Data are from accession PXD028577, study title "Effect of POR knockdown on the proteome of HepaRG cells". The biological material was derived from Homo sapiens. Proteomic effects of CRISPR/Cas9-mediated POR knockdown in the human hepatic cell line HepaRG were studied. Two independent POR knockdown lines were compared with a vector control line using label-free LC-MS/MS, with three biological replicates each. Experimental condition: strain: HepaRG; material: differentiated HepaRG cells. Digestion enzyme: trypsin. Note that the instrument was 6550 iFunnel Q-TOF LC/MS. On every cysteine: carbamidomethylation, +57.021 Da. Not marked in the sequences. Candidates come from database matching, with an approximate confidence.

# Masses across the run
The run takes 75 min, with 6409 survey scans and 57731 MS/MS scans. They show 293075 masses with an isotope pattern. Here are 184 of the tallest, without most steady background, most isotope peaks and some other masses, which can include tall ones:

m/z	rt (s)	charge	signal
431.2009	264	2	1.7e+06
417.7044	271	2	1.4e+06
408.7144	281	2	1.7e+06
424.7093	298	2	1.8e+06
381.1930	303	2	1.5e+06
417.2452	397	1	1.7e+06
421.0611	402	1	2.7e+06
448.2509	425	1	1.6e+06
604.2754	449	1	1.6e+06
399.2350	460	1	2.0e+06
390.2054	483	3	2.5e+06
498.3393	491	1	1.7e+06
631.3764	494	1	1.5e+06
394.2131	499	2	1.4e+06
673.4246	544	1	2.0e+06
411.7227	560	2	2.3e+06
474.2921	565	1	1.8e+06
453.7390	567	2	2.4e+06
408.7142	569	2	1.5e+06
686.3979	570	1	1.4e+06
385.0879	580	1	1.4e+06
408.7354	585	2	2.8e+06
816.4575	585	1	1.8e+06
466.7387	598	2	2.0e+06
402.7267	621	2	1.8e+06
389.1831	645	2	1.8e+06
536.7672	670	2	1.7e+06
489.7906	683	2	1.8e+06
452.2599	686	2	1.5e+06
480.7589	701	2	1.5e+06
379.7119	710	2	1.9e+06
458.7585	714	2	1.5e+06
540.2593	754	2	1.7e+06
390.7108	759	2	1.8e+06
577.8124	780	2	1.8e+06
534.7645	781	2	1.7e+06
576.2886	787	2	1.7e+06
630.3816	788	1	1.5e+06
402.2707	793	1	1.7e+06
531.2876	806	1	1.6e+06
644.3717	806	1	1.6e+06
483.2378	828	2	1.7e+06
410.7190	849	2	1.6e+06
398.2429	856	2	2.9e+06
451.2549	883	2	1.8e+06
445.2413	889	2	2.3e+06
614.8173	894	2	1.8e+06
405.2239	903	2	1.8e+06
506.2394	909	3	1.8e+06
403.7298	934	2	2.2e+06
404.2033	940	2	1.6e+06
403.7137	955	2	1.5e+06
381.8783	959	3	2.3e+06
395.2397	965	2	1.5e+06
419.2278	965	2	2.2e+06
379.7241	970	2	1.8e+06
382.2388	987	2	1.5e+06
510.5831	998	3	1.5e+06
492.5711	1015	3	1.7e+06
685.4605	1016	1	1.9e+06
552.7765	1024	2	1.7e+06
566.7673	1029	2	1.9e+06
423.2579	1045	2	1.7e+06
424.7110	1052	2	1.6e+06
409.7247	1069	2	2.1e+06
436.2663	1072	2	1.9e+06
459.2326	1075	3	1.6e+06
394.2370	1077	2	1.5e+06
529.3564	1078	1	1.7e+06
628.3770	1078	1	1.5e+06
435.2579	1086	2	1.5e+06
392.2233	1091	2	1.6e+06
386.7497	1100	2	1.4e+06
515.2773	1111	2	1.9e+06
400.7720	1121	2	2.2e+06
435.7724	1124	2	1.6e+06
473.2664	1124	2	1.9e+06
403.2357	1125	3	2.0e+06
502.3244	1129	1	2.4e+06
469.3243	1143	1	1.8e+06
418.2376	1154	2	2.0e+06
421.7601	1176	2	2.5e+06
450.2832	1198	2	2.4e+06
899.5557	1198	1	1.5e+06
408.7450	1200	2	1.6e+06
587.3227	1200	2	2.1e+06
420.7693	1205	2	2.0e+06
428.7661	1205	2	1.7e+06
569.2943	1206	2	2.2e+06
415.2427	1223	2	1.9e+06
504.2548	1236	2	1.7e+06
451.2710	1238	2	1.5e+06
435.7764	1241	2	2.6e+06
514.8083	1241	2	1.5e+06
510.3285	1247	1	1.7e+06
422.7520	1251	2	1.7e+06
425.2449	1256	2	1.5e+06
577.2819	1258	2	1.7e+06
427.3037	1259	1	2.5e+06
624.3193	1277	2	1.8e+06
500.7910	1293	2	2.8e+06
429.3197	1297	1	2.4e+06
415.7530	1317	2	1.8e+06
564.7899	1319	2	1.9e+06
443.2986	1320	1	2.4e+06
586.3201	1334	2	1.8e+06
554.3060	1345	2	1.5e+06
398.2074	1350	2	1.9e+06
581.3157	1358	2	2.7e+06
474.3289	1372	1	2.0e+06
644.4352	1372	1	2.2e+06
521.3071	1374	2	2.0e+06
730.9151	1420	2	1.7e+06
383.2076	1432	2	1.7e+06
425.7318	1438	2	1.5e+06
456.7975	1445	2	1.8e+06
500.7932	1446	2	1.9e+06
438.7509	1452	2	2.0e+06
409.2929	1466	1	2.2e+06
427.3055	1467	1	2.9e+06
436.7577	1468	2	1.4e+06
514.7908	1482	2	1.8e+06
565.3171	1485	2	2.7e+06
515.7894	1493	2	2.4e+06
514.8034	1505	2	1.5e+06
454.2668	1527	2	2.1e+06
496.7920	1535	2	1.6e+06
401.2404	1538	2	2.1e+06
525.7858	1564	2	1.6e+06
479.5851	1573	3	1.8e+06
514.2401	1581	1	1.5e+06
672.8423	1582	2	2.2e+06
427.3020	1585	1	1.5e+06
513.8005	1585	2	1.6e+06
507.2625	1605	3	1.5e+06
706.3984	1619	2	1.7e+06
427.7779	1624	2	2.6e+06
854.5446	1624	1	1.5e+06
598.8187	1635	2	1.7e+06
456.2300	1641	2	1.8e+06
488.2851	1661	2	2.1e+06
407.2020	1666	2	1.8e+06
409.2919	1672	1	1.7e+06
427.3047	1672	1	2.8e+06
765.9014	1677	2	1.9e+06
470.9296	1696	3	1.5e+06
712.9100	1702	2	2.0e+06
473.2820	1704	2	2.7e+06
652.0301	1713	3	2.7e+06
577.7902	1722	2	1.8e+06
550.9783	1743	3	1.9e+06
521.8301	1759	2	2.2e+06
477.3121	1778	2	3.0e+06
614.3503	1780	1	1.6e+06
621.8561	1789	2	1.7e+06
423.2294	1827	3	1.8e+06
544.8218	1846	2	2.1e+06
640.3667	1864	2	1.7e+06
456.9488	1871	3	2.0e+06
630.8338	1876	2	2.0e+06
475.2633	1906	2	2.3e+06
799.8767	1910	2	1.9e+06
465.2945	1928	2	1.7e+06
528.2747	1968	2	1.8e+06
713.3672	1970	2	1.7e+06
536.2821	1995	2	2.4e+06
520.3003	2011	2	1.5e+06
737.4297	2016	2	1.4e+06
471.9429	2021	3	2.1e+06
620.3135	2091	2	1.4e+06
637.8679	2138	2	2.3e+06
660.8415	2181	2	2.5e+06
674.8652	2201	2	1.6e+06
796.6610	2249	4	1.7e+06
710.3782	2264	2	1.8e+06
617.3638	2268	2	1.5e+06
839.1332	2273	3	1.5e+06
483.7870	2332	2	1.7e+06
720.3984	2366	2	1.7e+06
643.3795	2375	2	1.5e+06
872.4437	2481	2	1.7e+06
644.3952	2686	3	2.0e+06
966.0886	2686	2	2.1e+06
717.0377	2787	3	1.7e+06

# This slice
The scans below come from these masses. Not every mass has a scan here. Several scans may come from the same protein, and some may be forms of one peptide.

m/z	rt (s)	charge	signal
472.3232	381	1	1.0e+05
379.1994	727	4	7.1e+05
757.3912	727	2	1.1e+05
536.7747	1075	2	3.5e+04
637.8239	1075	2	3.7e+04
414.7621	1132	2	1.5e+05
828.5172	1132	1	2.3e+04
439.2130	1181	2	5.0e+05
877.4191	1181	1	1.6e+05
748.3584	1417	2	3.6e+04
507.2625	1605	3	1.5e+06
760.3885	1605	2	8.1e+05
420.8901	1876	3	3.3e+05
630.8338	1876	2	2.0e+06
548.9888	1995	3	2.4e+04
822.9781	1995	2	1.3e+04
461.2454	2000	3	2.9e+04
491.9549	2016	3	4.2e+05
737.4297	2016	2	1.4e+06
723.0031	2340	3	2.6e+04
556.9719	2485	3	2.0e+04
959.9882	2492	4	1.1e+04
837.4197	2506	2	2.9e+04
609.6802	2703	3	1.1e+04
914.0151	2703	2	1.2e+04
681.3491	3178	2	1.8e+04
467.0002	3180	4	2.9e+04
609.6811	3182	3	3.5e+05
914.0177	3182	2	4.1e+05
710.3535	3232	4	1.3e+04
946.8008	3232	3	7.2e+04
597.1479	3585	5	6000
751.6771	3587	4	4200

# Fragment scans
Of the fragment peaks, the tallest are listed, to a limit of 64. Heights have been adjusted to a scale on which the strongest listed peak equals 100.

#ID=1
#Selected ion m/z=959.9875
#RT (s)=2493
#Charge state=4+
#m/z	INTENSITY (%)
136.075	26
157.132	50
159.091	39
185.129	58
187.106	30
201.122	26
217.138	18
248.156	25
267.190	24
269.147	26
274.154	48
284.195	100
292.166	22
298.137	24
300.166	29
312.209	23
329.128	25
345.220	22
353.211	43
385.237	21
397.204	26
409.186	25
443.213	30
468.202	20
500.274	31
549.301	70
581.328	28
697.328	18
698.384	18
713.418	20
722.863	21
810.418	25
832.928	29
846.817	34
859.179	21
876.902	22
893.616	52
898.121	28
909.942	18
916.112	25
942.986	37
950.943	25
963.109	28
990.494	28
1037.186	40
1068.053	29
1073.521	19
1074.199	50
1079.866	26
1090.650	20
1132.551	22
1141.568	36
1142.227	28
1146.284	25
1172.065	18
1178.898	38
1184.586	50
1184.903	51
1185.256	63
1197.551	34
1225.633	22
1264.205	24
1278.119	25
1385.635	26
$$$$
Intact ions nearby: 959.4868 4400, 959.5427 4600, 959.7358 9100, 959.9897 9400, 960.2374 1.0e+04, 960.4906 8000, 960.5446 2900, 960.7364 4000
Proposed peptide: AIVESVESCEISLRPLLVSHVMACGGNTLYPGFTK with an M+2 precursor
Estimated confidence: about even, 60%
Peaks accounted for: 136.075 = imm(Y), 157.132 = a2, 185.129 = b2, 248.156 = y2, 284.195 = b3, 500.274 = b5, 549.301 = y5, 581.328 = b6-H2O, 876.902 = y16++, 1141.568 = y31+++, 1184.586 = y32+++, 1225.633 = b22++, 1385.635 = y13

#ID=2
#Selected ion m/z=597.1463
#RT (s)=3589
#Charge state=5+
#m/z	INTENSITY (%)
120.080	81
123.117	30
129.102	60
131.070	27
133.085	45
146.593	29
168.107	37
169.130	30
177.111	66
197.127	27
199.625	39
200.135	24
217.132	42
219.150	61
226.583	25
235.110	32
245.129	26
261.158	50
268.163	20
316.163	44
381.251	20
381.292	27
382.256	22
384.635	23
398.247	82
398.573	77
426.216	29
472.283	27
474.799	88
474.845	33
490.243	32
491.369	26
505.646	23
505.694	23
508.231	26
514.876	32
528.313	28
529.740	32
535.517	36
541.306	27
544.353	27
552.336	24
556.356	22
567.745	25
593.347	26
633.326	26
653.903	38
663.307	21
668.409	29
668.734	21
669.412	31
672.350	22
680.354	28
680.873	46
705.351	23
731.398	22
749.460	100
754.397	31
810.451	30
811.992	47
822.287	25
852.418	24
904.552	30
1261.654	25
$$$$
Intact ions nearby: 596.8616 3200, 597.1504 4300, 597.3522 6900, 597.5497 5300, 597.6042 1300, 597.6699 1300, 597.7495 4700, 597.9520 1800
Proposed peptide: FVSLEGFAQPVAIFLGIPFAKPPLGPLR
Estimated confidence: about even, 60%
Peaks accounted for: 120.080 = imm(F), 219.150 = a2, 268.163 = int PVA, 316.163 = b3-H2O, 381.251 = int PVAI, 398.247 = y11+++, 474.799 = y9++, 528.313 = int PVAIF, 633.326 = b6, 668.409 = y19+++, 749.460 = y7, 811.992 = y15++

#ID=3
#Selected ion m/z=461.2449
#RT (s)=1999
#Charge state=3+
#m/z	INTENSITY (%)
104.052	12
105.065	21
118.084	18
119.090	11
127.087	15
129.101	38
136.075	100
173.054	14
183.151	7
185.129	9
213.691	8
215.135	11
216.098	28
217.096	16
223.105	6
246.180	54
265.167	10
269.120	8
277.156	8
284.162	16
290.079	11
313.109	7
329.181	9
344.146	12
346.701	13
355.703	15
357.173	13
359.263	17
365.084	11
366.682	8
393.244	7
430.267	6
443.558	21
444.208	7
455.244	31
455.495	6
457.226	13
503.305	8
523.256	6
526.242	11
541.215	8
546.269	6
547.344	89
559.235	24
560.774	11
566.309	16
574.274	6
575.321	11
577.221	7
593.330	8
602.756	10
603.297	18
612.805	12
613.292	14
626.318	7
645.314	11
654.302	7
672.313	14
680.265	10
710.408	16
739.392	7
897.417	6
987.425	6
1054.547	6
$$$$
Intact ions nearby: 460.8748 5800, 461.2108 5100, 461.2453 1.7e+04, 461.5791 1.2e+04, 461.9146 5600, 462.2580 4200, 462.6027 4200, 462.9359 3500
Proposed peptide: SQIDDLYSTIKV
Estimated confidence: almost certain, 99%
Peaks accounted for: 118.084 = y1, 136.075 = imm(Y), 216.098 = b2, 246.180 = y2, 265.167 = y5-H2O++, 277.156 = int LY, 329.181 = b3, 344.146 = int IDD, 346.701 = y6-H2O++, 355.703 = y6++, 357.173 = int QID, 359.263 = y3, 430.267 = int STIK, 444.208 = b4, 455.244 = parent-H2O+++, 457.226 = int IDDL, 541.215 = b5-H2O, 547.344 = y5, 559.235 = b5, 654.302 = b6-H2O, 672.313 = b6, 710.408 = y6

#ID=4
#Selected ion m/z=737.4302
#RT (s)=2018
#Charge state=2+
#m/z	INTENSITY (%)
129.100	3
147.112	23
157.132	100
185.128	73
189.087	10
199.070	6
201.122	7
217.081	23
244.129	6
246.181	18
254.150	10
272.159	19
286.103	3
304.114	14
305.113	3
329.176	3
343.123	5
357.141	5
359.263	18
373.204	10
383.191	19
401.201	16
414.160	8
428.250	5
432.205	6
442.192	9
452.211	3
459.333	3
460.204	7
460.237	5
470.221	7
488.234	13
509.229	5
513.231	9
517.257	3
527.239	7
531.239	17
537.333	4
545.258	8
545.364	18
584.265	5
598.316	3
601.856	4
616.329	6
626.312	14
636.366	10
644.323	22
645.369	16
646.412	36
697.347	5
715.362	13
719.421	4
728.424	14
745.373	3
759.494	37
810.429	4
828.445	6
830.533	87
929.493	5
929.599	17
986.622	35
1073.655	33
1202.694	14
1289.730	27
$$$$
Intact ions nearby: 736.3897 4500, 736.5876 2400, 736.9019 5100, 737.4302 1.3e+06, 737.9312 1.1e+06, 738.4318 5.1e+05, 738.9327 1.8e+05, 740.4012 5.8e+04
Proposed peptide: AISESGVALTSVLVK
Estimated confidence: almost certain, 99%
Peaks accounted for: 147.112 = y1, 157.132 = a2, 185.128 = b2, 189.087 = int TS, 199.070 = int SE-H2O, 201.122 = int IS, 217.081 = int SE, 244.129 = int SGV, 246.181 = y2, 254.150 = b3-H2O, 272.159 = b3, 286.103 = int SES-H2O, 304.114 = int SES, 359.263 = y3, 373.204 = a4, 383.191 = b4-H2O, 401.201 = b4, 460.237 = a5, 470.221 = b5-H2O, 488.234 = b5, 517.257 = a6, 527.239 = b6-H2O, 537.333 = y11++, 545.258 = b6, 545.364 = y5, 601.856 = y12++, 616.329 = a7, 626.312 = b7-H2O, 636.366 = y13-H2O++, 644.323 = b7, 645.369 = y13++, 646.412 = y6, 697.347 = b8-H2O, 715.362 = b8, 728.424 = parent-H2O++, 759.494 = y7, 810.429 = b9-H2O, 828.445 = b9, 830.533 = y8, 929.493 = b10, 929.599 = y9, 986.622 = y10, 1073.655 = y11, 1202.694 = y12, 1289.730 = y13

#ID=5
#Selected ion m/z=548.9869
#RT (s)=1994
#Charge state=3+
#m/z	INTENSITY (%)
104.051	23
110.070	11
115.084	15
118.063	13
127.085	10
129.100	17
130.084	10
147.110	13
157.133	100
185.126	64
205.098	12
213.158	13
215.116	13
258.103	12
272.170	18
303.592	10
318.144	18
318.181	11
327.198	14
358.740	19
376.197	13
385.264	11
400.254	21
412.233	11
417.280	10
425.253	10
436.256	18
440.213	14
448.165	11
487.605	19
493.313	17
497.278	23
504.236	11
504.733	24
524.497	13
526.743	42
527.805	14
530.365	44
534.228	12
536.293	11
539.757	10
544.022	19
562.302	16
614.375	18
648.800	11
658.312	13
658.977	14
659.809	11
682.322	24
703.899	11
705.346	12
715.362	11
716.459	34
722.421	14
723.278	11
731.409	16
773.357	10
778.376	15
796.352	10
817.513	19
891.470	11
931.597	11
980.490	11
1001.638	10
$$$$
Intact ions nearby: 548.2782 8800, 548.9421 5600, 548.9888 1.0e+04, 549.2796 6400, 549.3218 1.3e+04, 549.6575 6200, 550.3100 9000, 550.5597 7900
Against scan 4, the neutral mass is about 171.09 Da heavier. Shared peaks include that scan's b2, b8 and y1. Moved by the same mass: scan 4's y2 to 417.280 (y3 here), y3 to 530.365 (y4 here), y5 to 716.459 (y6 here), y6 to 817.513 (y7 here), y8 to 1001.638 (y9 here).
Proposed peptide: AISESGVALTSVLVK[Carbamyl]K
Estimated confidence: highly likely, 85%
Peaks accounted for: 129.100 = y1-H2O, 130.084 = y1-NH3, 147.110 = y1, 157.133 = a2, 185.126 = b2, 358.740 = y6++, 400.254 = y3-NH3, 417.280 = y3, 530.365 = y4, 614.375 = y12-NH3++, 715.362 = b8, 716.459 = y6, 817.513 = y7, 1001.638 = y9

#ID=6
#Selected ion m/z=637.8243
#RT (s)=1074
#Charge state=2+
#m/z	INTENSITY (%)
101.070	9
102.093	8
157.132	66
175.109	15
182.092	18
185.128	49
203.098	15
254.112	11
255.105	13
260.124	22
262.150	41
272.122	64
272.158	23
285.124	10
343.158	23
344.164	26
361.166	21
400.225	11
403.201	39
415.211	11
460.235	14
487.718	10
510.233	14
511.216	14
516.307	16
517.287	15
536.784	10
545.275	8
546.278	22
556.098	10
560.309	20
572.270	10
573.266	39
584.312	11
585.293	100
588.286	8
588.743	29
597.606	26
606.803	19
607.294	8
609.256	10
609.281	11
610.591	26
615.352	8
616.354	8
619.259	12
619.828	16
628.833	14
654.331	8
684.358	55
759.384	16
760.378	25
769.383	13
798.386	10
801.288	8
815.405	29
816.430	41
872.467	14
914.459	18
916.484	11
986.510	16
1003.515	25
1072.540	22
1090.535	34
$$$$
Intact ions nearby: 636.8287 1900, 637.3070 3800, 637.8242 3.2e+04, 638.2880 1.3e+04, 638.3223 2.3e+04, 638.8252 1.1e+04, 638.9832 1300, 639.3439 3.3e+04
Proposed peptide: TTSAVMVHCLR
Estimated confidence: almost certain, 98%
Peaks accounted for: 175.109 = a2, 260.124 = int TSA, 272.122 = b3-H2O, 343.158 = b4-H2O, 361.166 = b4, 460.235 = b5, 536.784 = y9++, 573.266 = b6-H2O, 585.293 = y4, 684.358 = y5, 798.386 = y6-NH3, 815.405 = y6, 914.459 = y7, 1072.540 = y9

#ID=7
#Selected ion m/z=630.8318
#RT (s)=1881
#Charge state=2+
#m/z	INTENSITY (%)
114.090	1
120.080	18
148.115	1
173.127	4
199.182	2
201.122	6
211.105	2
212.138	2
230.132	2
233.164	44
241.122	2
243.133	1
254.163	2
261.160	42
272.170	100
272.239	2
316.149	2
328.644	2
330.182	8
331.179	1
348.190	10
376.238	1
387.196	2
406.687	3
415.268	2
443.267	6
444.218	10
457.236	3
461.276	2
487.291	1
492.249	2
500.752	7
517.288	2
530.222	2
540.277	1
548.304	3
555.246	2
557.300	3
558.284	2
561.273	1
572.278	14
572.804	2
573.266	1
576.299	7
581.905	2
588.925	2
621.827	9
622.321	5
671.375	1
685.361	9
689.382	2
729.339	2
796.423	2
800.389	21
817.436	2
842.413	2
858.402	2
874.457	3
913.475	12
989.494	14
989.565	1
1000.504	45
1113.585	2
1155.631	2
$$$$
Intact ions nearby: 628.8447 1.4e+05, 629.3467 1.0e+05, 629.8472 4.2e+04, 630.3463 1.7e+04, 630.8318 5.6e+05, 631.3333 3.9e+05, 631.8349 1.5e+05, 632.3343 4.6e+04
Proposed peptide: FLSLDLQGDPR
Estimated confidence: almost certain, 99%
Peaks accounted for: 120.080 = imm(F), 173.127 = int LS-CO, 201.122 = int LS, 233.164 = a2, 261.160 = b2, 272.170 = y2, 316.149 = int SLD, 330.182 = b3-H2O, 348.190 = b3, 387.196 = y3, 443.267 = b4-H2O, 444.218 = y4, 457.236 = y8++, 461.276 = b4, 492.249 = y9-NH3++, 500.752 = y9++, 548.304 = a5, 555.246 = y5-NH3, 557.300 = y10++, 558.284 = b5-H2O, 572.278 = y5, 576.299 = b5, 621.827 = parent-H2O++, 622.321 = parent-NH3++, 671.375 = b6-H2O, 685.361 = y6, 689.382 = b6, 800.389 = y7, 817.436 = b7, 874.457 = b8, 913.475 = y8, 989.494 = b9, 1000.504 = y9, 1113.585 = y10

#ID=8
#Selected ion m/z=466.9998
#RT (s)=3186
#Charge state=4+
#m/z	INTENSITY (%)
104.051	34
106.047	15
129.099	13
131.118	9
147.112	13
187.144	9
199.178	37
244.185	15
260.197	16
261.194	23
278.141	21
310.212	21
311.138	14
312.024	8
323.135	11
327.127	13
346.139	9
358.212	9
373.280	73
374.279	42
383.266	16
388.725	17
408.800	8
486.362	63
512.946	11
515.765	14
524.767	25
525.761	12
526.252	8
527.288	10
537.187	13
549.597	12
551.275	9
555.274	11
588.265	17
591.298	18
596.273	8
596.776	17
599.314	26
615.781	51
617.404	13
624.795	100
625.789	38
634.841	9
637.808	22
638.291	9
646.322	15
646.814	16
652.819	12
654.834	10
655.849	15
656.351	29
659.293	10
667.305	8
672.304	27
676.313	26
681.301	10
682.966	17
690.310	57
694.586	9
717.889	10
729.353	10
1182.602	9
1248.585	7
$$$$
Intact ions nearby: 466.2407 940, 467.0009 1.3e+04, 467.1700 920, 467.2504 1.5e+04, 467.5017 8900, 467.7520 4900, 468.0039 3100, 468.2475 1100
Proposed peptide: ESQPLLGTVIDGMLLLK + a calcium ion in place of two protons (+37.947 Da) (site open)
Estimated confidence: about even, 40%
Peaks accounted for: 104.051 = imm(M), 147.112 = y1, 187.144 = y3++, 260.197 = y2, 327.127 = b3-H2O, 373.280 = y3, 486.362 = y4, 555.274 = b5, 599.314 = y11++, 617.404 = y5, 655.849 = y12++, 1248.585 = b12

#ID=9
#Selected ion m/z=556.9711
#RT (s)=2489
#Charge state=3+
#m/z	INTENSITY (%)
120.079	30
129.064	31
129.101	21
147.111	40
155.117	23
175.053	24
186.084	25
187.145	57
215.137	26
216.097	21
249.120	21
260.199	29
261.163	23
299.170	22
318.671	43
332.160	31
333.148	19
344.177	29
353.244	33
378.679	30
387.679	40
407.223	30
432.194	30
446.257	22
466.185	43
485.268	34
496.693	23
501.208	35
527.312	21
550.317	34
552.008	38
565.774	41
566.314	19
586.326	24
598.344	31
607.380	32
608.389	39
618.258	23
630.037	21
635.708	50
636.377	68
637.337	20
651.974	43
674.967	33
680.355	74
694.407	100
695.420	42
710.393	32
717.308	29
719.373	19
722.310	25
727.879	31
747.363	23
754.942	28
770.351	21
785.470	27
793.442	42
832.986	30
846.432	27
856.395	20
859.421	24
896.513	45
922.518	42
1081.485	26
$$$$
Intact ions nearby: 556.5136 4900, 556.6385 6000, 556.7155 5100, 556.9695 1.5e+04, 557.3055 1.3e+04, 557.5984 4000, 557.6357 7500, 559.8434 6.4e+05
Proposed peptide: TLEFAGQDLSAYLLK
Estimated confidence: highly likely, 90%
Peaks accounted for: 120.079 = imm(F), 129.101 = y1-H2O, 147.111 = y1, 187.145 = y3++, 215.137 = b2, 260.199 = y2, 344.177 = b3, 607.380 = y5, 694.407 = y6, 719.373 = y13-NH3++, 727.879 = y13++, 747.363 = b7, 922.518 = y8

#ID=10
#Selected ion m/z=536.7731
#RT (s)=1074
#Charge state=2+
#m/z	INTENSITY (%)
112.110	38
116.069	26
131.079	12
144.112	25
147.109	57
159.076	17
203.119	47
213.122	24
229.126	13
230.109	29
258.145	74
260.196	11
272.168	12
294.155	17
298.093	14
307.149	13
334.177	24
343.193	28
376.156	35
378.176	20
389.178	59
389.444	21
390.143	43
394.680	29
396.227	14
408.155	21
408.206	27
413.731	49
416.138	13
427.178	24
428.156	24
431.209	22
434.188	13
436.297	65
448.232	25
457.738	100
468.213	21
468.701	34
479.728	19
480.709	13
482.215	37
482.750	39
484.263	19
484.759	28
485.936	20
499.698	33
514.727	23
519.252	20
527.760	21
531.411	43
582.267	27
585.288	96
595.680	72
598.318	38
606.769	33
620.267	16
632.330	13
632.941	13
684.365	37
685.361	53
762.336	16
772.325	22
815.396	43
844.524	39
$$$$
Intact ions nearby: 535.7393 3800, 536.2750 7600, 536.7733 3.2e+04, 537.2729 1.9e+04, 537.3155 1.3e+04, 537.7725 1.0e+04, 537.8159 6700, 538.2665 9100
Compared with scan 6, this peptide measures about 202.10 Da lighter. The two peak together, so the shorter may have broken off the longer in the ion source. The peaks in common include scan 6's y4, y5 and y6.
Proposed peptide: SAVMVHCLR
Estimated confidence: almost certain, 98%
Peaks accounted for: 159.076 = b2, 258.145 = b3, 334.177 = y5-NH3++, 389.178 = b4, 408.206 = y6++, 431.209 = y3-NH3, 448.232 = y3, 457.738 = y7++, 527.760 = parent-H2O++, 585.288 = y4, 684.365 = y5, 815.396 = y6

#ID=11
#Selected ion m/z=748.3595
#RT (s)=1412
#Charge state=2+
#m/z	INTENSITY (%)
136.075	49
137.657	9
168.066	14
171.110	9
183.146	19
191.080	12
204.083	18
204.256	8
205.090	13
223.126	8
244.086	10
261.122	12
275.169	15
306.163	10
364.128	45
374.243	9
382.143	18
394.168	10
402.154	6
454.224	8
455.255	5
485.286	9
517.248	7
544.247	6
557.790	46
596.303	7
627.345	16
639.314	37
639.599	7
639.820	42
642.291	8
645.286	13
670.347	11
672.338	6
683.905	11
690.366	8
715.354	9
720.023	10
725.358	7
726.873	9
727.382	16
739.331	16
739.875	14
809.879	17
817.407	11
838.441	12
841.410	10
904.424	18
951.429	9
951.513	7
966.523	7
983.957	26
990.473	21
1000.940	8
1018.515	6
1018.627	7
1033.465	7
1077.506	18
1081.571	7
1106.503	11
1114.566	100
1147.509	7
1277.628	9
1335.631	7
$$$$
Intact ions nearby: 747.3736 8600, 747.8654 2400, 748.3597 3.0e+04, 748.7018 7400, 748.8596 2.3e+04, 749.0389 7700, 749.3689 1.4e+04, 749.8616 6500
Proposed peptide: MSYPLSEGQLDQK
Estimated confidence: almost certain, 99%
Peaks accounted for: 136.075 = imm(Y), 191.080 = a2, 275.169 = y2, 364.128 = b3-H2O, 382.143 = b3, 557.790 = y10++, 639.314 = y11++, 639.820 = y11++ 13C, 670.347 = y6-H2O, 817.407 = y7, 904.424 = y8, 1106.503 = b10, 1114.566 = y10, 1277.628 = y11

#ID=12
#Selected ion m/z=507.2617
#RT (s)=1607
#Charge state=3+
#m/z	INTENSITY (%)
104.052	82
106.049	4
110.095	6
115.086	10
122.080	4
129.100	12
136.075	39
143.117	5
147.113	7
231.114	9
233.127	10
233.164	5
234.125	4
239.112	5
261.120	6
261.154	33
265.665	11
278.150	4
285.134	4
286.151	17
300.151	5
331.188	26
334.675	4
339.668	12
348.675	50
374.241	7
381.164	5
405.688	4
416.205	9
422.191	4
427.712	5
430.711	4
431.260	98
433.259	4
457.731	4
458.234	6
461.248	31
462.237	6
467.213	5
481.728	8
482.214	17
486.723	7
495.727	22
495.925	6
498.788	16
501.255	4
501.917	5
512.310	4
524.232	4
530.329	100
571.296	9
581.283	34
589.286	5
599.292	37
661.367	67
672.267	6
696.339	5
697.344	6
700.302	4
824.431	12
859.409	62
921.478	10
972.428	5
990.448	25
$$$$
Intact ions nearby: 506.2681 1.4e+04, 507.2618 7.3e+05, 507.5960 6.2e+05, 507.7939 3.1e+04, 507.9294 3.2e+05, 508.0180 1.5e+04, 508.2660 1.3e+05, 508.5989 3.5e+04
Proposed peptide: NFHTVPYMVGINK
Estimated confidence: almost certain, 99%
Peaks accounted for: 104.052 = imm(M), 136.075 = imm(Y), 147.113 = y1, 231.114 = int MV, 233.127 = int PY-CO, 234.125 = a2, 239.112 = int HT, 261.120 = int PY, 261.154 = y2, 265.665 = y5++, 285.134 = int FH, 300.151 = b5++, 331.188 = y6++, 339.668 = b6-H2O++, 348.675 = b6++, 374.241 = y3, 381.164 = b3-H2O, 431.260 = y4, 461.248 = y8++, 482.214 = b4-H2O, 486.723 = b8-H2O++, 495.727 = b8++, 501.255 = parent-H2O+++, 530.329 = y5, 571.296 = a5, 581.283 = b5-H2O, 599.292 = b5, 661.367 = y6, 696.339 = b6, 824.431 = y7, 859.409 = b7, 921.478 = y8, 972.428 = b8-H2O, 990.448 = b8

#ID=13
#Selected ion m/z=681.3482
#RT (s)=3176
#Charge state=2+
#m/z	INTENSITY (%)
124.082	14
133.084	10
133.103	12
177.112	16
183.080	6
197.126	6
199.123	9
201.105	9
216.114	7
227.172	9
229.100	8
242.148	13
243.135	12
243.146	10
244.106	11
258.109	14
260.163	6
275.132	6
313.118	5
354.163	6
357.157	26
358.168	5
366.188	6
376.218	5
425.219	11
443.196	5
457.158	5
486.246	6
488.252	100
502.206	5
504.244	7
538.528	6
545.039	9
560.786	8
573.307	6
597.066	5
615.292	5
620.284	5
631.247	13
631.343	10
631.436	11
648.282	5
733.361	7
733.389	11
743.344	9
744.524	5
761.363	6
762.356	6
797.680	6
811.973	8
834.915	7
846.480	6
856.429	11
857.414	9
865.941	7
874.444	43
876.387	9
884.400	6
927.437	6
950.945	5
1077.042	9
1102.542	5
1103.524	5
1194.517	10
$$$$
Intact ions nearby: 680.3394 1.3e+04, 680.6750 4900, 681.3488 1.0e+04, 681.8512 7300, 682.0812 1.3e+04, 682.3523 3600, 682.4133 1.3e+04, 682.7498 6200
Proposed peptide: QEFGWLIPMQL
Estimated confidence: almost certain, 99%
Peaks accounted for: 242.148 = y2-H2O, 243.135 = y2-NH3, 258.109 = b2, 260.163 = y2, 357.157 = int PMQ, 488.252 = y4, 620.284 = a5, 631.247 = b5-NH3, 648.282 = b5, 743.344 = b6-H2O, 761.363 = b6, 856.429 = b7-H2O, 857.414 = b7-NH3, 874.444 = b7, 1102.542 = b9

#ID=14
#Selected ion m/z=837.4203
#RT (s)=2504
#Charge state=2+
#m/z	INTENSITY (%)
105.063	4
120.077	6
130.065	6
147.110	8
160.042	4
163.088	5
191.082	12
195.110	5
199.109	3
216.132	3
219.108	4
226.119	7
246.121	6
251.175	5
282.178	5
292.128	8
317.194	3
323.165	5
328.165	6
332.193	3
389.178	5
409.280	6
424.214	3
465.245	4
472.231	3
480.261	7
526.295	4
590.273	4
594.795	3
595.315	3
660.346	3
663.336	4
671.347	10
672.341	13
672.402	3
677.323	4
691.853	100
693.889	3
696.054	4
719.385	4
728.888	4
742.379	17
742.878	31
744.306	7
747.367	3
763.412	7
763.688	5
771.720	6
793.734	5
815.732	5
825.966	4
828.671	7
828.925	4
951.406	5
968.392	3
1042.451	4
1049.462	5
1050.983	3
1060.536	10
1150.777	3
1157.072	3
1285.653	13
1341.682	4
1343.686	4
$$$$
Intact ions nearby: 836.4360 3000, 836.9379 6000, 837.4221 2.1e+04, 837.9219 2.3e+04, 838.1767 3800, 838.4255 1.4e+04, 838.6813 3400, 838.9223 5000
Proposed peptide: [Carbamyl]-FTPPQPAEPWSFVK
Estimated confidence: about even, 40%
Peaks accounted for: 163.088 = a1, 191.082 = b1, 292.128 = b2, 389.178 = b3, 424.214 = int TPPQ, 594.795 = y10++, 691.853 = y12++, 742.379 = y13++, 763.412 = y6, 1060.536 = y9, 1285.653 = y11

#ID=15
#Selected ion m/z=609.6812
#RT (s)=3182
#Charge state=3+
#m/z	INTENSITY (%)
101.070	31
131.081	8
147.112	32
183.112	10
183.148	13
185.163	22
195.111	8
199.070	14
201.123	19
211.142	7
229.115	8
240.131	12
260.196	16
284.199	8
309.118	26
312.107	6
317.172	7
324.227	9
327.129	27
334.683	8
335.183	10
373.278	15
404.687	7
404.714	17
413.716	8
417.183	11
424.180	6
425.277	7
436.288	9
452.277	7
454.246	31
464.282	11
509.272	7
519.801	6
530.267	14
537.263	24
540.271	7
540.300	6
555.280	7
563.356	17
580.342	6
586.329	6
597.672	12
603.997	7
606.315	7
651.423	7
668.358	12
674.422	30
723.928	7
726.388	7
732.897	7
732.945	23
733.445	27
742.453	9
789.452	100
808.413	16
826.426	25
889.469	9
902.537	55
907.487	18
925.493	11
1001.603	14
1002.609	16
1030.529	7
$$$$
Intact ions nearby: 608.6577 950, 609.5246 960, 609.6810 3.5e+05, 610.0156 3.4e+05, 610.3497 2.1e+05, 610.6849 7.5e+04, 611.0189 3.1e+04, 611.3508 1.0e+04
Proposed peptide: ESQPLLGTVIDGMLLLK
Estimated confidence: almost certain, 99%
Peaks accounted for: 101.070 = imm(Q), 147.112 = y1, 183.112 = int TV-H2O, 183.148 = int PL-CO, 199.070 = b2-H2O, 201.123 = int TV, 211.142 = int PL, 229.115 = int ID, 260.196 = y2, 324.227 = int PLL, 327.129 = b3-H2O, 373.278 = y3, 424.180 = b4-H2O, 537.263 = b5-H2O, 555.280 = b5, 580.342 = y11++, 603.997 = parent-NH3+++, 668.358 = b6, 674.422 = y6, 732.945 = y14-H2O++, 733.445 = y14-NH3++, 789.452 = y7, 808.413 = b8-H2O, 826.426 = b8, 902.537 = y8, 907.487 = b9-H2O, 925.493 = b9, 1001.603 = y9, 1002.609 = y9 13C

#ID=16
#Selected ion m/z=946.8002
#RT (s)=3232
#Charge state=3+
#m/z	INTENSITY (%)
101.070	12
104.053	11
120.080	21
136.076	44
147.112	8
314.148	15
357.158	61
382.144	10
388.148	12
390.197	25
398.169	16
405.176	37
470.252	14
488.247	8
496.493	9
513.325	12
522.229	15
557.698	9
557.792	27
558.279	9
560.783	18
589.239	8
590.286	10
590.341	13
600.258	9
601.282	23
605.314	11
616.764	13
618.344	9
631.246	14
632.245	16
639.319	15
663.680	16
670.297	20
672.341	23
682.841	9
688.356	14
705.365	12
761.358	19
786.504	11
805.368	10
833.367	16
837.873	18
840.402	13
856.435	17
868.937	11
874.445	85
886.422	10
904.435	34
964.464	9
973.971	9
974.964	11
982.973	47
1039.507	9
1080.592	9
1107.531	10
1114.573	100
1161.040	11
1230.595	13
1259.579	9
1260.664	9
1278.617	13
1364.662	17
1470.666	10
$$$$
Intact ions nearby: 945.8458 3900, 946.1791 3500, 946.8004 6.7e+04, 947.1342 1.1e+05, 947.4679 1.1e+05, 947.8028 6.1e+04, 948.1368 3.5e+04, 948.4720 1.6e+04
Against scan 11, the neutral mass is about 1342.67 Da heavier. Shared peaks include scan 11's y8, y10, y10++ and y11++.
Proposed peptide: QEFGWLIPMQLMSYPLSEGQLDQK
Estimated confidence: almost certain, 99%
Peaks accounted for: 101.070 = a1, 104.053 = imm(M), 120.080 = imm(F), 136.076 = imm(Y), 147.112 = y1, 357.158 = int PMQ, 382.144 = int MSY, 388.148 = b3-NH3, 390.197 = y3, 405.176 = b3, 557.792 = y10++, 601.282 = int PMQLM, 631.246 = b5-NH3, 639.319 = y11++, 682.841 = y12++, 688.356 = y6, 761.358 = b6, 856.435 = b7-H2O, 868.937 = y15++, 874.445 = b7, 886.422 = y8-H2O, 904.435 = y8, 973.971 = y17-H2O++, 982.973 = y17++, 1039.507 = y18++, 1114.573 = y10, 1230.595 = b10, 1364.662 = y12

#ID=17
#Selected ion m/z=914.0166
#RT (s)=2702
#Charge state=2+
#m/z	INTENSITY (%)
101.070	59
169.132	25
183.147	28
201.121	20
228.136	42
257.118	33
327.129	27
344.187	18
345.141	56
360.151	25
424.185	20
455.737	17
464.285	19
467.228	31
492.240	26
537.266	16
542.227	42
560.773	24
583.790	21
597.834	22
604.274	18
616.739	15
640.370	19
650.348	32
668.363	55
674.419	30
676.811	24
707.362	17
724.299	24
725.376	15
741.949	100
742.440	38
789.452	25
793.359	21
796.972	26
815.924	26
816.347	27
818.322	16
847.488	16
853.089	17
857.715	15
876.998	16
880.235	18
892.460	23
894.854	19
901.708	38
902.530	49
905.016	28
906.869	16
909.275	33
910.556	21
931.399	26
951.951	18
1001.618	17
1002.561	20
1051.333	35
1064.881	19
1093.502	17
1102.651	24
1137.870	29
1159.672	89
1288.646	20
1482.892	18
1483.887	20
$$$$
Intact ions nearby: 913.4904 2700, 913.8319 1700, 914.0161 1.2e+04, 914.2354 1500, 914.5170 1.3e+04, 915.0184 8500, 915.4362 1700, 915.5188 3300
The same neutral mass as scan 15, in a different charge state, but 8 min earlier. Shared peaks include scan 15's b6, y6, y7, y8 and y9.
Proposed peptide: ESQPLLGTVIDGMLLLK
Estimated confidence: highly likely, 90%
Peaks accounted for: 101.070 = imm(Q), 327.129 = b3-H2O, 345.141 = b3, 424.185 = b4-H2O, 537.266 = b5-H2O, 650.348 = b6-H2O, 668.363 = b6, 674.419 = y6, 707.362 = b7-H2O, 725.376 = b7, 741.949 = y14++, 789.452 = y7, 796.972 = y15-H2O++, 902.530 = y8, 905.016 = parent-H2O++, 1001.618 = y9, 1102.651 = y10, 1159.672 = y11, 1482.892 = y14, 1483.887 = y14 13C

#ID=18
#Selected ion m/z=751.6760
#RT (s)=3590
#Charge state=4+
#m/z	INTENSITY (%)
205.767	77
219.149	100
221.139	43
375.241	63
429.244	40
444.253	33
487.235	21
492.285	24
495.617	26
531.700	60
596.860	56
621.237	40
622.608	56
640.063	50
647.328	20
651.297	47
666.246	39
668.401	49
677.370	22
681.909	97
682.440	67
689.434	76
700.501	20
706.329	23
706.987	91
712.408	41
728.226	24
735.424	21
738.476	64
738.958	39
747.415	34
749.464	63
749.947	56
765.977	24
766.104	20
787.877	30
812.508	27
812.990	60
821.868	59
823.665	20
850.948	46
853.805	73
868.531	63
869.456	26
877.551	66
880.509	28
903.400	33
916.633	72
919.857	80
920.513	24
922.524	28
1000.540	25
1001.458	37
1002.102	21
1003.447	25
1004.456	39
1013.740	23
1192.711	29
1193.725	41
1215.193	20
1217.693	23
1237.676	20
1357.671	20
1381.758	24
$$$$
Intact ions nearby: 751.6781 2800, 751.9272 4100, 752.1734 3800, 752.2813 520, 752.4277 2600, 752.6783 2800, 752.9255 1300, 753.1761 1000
Proposed peptide: FVSLEGFAQPVAIFLGIPFAKPPLGPLR with a sodium ion in place of a proton (+21.982 Da); the site is not settled
Estimated confidence: about even, 40%
Peaks accounted for: 219.149 = a2, 375.241 = y7++, 429.244 = b4-H2O, 596.860 = y11++, 668.401 = y19+++, 681.909 = y13++, 747.415 = parent-NH3++++, 749.464 = y7, 868.531 = y16++, 877.551 = y8, 919.857 = y26+++, 1001.458 = b9, 1002.102 = y19++, 1192.711 = y11, 1193.725 = y11 13C

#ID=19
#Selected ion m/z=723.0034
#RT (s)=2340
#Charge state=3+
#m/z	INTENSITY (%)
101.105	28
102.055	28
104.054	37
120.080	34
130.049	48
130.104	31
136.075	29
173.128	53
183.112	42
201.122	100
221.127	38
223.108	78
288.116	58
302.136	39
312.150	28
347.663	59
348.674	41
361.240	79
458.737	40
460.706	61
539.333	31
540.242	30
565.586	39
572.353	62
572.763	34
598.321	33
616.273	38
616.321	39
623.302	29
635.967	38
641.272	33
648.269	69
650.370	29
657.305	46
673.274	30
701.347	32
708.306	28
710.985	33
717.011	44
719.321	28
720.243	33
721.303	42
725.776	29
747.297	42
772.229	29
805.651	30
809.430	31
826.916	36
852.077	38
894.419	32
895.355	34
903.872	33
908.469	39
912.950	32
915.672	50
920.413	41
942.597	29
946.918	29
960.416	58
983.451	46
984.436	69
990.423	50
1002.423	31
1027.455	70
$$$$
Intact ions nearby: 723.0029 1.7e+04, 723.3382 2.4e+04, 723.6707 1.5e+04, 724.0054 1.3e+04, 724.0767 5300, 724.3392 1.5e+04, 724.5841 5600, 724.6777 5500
Proposed peptide: unassigned

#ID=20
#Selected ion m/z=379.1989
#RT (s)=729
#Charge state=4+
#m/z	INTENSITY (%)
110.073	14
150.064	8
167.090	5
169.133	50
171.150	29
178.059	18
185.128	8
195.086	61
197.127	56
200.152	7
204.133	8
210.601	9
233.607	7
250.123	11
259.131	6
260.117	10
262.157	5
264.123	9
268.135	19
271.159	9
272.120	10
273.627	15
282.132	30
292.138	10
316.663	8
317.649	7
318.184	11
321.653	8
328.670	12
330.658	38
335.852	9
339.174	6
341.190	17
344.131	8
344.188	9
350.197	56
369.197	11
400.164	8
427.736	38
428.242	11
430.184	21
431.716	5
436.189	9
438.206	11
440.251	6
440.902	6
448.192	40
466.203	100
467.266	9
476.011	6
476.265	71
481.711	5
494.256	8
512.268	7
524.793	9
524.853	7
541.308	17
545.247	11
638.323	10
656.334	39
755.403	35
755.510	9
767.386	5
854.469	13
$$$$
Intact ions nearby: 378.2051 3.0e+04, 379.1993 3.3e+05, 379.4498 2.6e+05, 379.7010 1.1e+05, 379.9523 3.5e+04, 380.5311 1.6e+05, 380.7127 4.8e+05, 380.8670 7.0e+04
Proposed peptide: GHPSSPPVVDTVHGK
Estimated confidence: almost certain, 99%
Peaks accounted for: 110.073 = imm(H), 167.090 = a2, 169.133 = int PV-CO, 195.086 = b2, 197.127 = int PV, 204.133 = y2, 233.607 = b5++, 262.157 = y5-H2O++, 271.159 = y5++, 282.132 = b6++, 292.138 = b3, 321.653 = b7-H2O++, 328.670 = y6++, 330.658 = b7++, 341.190 = y3, 350.197 = y10+++, 369.197 = y7-H2O++, 427.736 = y8++, 438.206 = a5, 448.192 = b5-H2O, 466.203 = b5, 467.266 = y9-H2O++, 476.265 = y9++, 512.268 = int PVVDT, 524.793 = y10++, 541.308 = y5, 545.247 = b6-H2O, 638.323 = y6-H2O, 656.334 = y6, 755.403 = y7, 854.469 = y8

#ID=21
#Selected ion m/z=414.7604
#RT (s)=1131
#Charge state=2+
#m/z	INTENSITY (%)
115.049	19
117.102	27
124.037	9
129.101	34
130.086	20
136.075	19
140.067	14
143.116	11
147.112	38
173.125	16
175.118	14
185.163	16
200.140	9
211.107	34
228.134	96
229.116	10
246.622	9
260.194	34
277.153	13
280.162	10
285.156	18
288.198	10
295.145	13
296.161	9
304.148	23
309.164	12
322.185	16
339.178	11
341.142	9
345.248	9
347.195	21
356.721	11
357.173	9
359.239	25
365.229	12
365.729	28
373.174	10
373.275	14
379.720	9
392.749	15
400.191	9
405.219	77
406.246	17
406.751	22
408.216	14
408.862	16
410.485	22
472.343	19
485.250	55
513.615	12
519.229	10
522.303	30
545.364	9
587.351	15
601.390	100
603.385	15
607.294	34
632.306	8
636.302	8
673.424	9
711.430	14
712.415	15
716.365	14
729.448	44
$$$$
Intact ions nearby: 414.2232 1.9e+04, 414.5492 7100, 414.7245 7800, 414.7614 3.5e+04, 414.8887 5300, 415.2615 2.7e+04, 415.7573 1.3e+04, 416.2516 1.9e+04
Proposed peptide: VQEVLLK
Estimated confidence: highly likely, 90%
Peaks accounted for: 129.101 = y1-H2O, 130.086 = y1-NH3, 147.112 = y1, 200.140 = a2, 211.107 = b2-NH3, 228.134 = b2, 260.194 = y2, 356.721 = y6-NH3++, 357.173 = b3, 365.229 = y6++, 373.275 = y3, 406.246 = parent-NH3++, 472.343 = y4, 601.390 = y5, 711.430 = y6-H2O, 712.415 = y6-NH3, 729.448 = y6

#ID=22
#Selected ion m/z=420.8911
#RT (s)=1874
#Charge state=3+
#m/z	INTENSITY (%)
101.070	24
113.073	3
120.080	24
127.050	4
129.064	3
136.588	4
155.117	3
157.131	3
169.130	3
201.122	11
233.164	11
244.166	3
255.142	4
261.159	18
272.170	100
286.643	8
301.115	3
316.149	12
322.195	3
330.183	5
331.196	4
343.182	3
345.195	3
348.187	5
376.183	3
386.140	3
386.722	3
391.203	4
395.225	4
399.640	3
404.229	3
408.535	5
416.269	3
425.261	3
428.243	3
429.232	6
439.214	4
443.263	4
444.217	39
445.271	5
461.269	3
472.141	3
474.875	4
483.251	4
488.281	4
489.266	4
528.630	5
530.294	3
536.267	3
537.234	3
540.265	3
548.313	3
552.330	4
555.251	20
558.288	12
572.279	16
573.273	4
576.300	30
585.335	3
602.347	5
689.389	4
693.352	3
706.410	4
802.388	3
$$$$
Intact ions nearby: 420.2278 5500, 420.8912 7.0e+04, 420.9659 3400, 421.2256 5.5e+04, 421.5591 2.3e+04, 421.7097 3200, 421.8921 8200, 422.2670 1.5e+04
The same neutral mass as scan 7, in a different charge state and at about the same time. Shared peaks include that scan's b2, b3, b4, b5, b6, y2, y4 and y5.
Proposed peptide: FLSLDLQGDPR
Estimated confidence: almost certain, 99%
Peaks accounted for: 101.070 = imm(Q), 120.080 = imm(F), 136.588 = y2++, 201.122 = int LS, 233.164 = a2, 255.142 = y2-NH3, 261.159 = b2, 272.170 = y2, 286.643 = y5++, 301.115 = int QGD, 316.149 = int SLD, 330.183 = b3-H2O, 343.182 = y6++, 348.187 = b3, 429.232 = int LSLD, 443.263 = b4-H2O, 444.217 = y4, 461.269 = b4, 555.251 = y5-NH3, 558.288 = b5-H2O, 572.279 = y5, 576.300 = b5, 689.389 = b6

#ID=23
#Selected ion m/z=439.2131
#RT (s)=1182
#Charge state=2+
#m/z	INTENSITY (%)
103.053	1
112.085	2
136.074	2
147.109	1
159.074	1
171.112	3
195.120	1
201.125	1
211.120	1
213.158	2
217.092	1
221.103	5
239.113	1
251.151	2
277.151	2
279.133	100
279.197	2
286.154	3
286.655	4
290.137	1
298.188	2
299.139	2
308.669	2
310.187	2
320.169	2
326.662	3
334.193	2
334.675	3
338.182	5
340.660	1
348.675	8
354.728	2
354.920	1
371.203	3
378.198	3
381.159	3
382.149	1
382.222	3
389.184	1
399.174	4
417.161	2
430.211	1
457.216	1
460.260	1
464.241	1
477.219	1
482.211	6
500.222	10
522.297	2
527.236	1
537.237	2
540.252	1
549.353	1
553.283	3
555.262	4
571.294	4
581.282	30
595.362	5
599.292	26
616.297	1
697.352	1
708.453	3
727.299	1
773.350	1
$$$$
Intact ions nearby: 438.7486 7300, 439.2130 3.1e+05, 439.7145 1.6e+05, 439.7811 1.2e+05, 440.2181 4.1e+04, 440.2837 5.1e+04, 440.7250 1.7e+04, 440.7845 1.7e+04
Compared with scan 12, the neutral mass is about 642.35 Da lighter. Shared peaks include that scan's b5 and b6++. Moved by the same mass: that scan's y8 to 279.133 (y2 here).
Proposed peptide: NFHTVPY
Estimated confidence: highly likely, 95%
Peaks accounted for: 136.074 = imm(Y), 221.103 = int HT-H2O, 239.113 = int HT, 279.133 = y2, 320.169 = int HTV-H2O, 338.182 = int HTV, 348.675 = b6++, 378.198 = y3, 381.159 = b3-H2O, 382.149 = b3-NH3, 399.174 = b3, 430.211 = parent-H2O++, 482.211 = b4-H2O, 500.222 = b4, 571.294 = a5, 581.282 = b5-H2O, 599.292 = b5, 616.297 = y5

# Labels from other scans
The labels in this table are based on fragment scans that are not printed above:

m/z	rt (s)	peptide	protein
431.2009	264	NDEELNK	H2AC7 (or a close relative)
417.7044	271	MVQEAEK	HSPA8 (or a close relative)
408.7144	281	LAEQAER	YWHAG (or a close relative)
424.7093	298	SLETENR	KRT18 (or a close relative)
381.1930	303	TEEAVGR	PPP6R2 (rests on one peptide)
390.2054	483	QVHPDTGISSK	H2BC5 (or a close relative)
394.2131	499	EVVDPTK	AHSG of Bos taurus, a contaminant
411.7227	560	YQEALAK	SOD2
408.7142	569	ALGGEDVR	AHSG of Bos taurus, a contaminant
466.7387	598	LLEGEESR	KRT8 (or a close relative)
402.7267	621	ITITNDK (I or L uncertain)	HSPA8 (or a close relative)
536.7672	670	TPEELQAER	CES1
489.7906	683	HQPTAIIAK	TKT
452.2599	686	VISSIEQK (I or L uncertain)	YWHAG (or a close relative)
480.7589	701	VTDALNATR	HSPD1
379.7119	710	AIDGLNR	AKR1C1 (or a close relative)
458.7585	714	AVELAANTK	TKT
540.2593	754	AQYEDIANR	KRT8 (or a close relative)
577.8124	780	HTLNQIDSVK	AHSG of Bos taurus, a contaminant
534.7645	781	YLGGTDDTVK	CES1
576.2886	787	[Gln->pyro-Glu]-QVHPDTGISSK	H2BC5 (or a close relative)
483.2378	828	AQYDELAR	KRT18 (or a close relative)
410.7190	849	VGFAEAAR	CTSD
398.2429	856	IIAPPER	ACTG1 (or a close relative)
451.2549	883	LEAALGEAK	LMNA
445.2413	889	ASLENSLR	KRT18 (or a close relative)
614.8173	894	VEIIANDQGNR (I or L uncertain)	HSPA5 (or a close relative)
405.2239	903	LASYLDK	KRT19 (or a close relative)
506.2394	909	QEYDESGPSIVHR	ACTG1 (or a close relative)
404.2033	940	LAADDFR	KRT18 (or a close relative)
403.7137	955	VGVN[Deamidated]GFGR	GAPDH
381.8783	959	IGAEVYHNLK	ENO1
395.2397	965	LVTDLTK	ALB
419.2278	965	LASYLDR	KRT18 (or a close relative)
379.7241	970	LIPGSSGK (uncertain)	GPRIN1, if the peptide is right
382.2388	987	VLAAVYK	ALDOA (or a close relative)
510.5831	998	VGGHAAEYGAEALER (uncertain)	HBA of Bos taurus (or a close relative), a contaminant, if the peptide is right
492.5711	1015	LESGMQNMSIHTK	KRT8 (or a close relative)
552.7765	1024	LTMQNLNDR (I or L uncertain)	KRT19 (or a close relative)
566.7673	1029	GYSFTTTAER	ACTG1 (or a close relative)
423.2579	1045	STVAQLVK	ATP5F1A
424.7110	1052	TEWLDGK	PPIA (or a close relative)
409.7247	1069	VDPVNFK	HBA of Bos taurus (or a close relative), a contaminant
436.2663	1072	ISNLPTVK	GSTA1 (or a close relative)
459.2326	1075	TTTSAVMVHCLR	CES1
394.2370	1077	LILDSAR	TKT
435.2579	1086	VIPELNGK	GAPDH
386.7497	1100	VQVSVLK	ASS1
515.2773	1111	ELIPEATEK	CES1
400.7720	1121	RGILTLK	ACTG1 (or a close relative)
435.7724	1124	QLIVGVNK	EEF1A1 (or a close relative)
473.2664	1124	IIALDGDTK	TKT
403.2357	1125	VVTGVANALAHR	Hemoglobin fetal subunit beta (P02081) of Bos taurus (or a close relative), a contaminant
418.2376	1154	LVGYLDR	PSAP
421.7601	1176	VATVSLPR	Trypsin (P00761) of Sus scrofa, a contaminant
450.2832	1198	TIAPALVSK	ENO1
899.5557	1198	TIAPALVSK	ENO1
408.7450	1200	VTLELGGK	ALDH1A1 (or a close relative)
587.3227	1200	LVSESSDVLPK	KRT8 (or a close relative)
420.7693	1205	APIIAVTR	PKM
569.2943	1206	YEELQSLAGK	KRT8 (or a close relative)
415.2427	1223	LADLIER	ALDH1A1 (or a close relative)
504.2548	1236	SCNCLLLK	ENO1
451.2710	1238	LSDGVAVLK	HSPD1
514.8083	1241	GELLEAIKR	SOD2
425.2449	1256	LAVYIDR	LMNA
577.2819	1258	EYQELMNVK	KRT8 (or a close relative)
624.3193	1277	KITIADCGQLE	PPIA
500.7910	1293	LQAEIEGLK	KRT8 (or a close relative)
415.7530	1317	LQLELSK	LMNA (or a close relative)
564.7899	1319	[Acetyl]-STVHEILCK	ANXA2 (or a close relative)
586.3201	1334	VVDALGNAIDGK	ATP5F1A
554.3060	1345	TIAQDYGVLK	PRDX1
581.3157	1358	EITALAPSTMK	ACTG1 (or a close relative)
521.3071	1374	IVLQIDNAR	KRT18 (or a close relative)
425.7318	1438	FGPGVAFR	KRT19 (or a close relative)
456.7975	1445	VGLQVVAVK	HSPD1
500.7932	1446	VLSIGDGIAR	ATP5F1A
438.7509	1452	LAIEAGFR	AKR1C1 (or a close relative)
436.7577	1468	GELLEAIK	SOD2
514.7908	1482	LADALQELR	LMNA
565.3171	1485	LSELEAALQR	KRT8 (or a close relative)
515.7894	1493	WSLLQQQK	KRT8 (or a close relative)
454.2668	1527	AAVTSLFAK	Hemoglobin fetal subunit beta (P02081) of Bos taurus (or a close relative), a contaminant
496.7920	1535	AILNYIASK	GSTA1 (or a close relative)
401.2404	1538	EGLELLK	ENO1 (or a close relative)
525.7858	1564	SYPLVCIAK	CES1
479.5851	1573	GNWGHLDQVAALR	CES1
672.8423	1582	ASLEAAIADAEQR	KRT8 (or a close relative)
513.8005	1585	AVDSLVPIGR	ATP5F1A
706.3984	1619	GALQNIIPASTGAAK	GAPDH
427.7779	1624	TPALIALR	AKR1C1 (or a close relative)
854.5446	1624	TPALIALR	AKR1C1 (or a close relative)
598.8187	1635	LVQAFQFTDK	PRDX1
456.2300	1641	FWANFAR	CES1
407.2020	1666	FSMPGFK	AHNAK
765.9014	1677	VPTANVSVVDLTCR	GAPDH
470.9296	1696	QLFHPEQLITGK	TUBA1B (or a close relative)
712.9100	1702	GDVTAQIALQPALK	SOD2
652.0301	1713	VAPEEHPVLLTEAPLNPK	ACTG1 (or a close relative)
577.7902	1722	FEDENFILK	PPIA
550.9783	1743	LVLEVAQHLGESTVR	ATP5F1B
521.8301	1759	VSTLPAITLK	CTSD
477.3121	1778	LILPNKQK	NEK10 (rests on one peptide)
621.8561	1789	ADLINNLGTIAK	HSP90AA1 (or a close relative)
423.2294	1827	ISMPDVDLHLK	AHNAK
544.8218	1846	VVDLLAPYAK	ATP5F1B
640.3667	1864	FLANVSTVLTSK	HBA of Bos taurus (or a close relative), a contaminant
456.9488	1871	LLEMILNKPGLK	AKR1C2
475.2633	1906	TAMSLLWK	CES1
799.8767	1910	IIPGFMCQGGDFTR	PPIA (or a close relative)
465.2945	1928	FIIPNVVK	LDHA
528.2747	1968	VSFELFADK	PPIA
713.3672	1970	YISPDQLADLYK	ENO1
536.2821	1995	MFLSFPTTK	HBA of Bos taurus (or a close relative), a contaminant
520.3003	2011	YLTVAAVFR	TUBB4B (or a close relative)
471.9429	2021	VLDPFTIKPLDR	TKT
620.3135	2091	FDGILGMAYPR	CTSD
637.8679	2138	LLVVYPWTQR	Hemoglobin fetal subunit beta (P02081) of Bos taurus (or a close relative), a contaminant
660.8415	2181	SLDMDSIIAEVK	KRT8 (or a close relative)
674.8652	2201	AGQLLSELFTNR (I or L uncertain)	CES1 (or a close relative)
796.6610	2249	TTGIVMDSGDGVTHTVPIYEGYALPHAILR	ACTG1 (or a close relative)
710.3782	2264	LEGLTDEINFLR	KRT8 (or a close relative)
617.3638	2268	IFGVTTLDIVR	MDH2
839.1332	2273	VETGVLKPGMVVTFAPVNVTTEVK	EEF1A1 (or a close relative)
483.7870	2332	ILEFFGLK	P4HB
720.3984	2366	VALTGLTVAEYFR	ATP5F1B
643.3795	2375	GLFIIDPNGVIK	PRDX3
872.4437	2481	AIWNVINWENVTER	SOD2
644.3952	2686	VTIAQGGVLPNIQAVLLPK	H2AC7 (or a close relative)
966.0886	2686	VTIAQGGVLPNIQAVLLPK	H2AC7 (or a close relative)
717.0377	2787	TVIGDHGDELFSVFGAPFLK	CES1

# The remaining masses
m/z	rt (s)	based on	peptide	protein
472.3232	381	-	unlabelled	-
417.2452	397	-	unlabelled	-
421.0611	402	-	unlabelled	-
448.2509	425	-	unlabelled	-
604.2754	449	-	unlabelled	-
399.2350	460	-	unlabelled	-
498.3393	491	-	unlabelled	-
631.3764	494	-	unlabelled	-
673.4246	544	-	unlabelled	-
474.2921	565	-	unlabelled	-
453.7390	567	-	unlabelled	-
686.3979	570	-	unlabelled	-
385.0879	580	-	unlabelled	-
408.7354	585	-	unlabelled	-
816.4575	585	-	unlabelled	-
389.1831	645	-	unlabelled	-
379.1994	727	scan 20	GHPSSPPVVDTVHGK	CES1
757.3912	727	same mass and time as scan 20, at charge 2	GHPSSPPVVDTVHGK	CES1
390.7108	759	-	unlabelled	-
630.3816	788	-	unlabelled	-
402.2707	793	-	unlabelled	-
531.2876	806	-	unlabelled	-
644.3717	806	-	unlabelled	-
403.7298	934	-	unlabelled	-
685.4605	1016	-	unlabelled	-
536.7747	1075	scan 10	SAVMVHCLR	CES1
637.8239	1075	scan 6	TTSAVMVHCLR	CES1
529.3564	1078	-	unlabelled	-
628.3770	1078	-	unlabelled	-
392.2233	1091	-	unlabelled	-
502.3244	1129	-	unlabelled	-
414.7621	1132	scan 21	VQEVLLK	HYOU1
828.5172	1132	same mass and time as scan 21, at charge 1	VQEVLLK	HYOU1
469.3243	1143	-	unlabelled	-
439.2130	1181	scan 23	NFHTVPY	CES1
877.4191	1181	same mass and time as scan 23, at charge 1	NFHTVPY	CES1
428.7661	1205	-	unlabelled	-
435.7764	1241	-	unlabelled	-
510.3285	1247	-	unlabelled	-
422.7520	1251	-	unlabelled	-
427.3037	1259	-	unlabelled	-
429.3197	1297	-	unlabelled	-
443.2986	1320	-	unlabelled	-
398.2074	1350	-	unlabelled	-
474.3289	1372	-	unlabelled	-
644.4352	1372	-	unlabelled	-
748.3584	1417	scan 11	MSYPLSEGQLDQK	CES1
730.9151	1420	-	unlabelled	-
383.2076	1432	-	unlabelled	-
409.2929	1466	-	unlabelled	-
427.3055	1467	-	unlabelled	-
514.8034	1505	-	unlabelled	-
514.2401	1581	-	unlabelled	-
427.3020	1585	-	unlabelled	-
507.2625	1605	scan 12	NFHTVPYMVGINK	CES1
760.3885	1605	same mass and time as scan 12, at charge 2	NFHTVPYMVGINK	CES1
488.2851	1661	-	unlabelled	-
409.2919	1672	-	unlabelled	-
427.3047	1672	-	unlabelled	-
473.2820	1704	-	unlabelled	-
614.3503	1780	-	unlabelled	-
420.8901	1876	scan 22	FLSLDLQGDPR	CES1
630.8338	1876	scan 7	FLSLDLQGDPR	CES1
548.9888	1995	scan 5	AISESGVALTSVLVK[Carbamyl]K	CES1 (or a close relative)
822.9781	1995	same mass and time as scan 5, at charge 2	AISESGVALTSVLVK[Carbamyl]K	CES1 (or a close relative)
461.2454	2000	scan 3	SQIDDLYSTIKV	ACSL1
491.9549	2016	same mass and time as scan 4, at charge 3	AISESGVALTSVLVK	CES1 (or a close relative)
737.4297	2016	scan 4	AISESGVALTSVLVK	CES1 (or a close relative)
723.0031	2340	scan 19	unlabelled	-
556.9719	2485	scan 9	TLEFAGQDLSAYLLK	ACTL8
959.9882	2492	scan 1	AIVESVESCEISLRPLLVSHVMACGGNTLYPGFTK with an M+2 precursor (uncertain)	ACTL8, if the peptide is right
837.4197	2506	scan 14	[Carbamyl]-FTPPQPAEPWSFVK (only a guess)	CES1, if the peptide is right
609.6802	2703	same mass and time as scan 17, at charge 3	ESQPLLGTVIDGMLLLK	CES1
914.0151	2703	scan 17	ESQPLLGTVIDGMLLLK	CES1
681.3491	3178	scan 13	QEFGWLIPMQL	CES1
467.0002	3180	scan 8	ESQPLLGTVIDGMLLLK plus a calcium ion in place of two protons (+37.947 Da), site not determined (only a guess)	CES1, if the peptide is right
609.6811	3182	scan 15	ESQPLLGTVIDGMLLLK	CES1
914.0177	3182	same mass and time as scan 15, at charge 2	ESQPLLGTVIDGMLLLK	CES1
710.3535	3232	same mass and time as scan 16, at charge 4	QEFGWLIPMQLMSYPLSEGQLDQK	CES1
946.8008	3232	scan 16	QEFGWLIPMQLMSYPLSEGQLDQK	CES1
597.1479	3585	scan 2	FVSLEGFAQPVAIFLGIPFAKPPLGPLR (uncertain)	CES1, if the peptide is right
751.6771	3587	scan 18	FVSLEGFAQPVAIFLGIPFAKPPLGPLR with a sodium ion in place of a proton (+21.982 Da) (unlocalised) (only a guess)	CES1, if the peptide is right

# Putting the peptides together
- Scans 4, 5, 6, 7, 10, 11, 12, 13, 15, 16, 17, 20, 22 and 23: 12 peptides of Liver carboxylesterase 1 (CES1, P23141). These scans cover residues 18-32, 243-258, 277-287, 303-330 and 340-376 of its 567 residues. 2 of the peptides could also come from a close relative. Scans 2, 8, 14 and 18 may belong here too.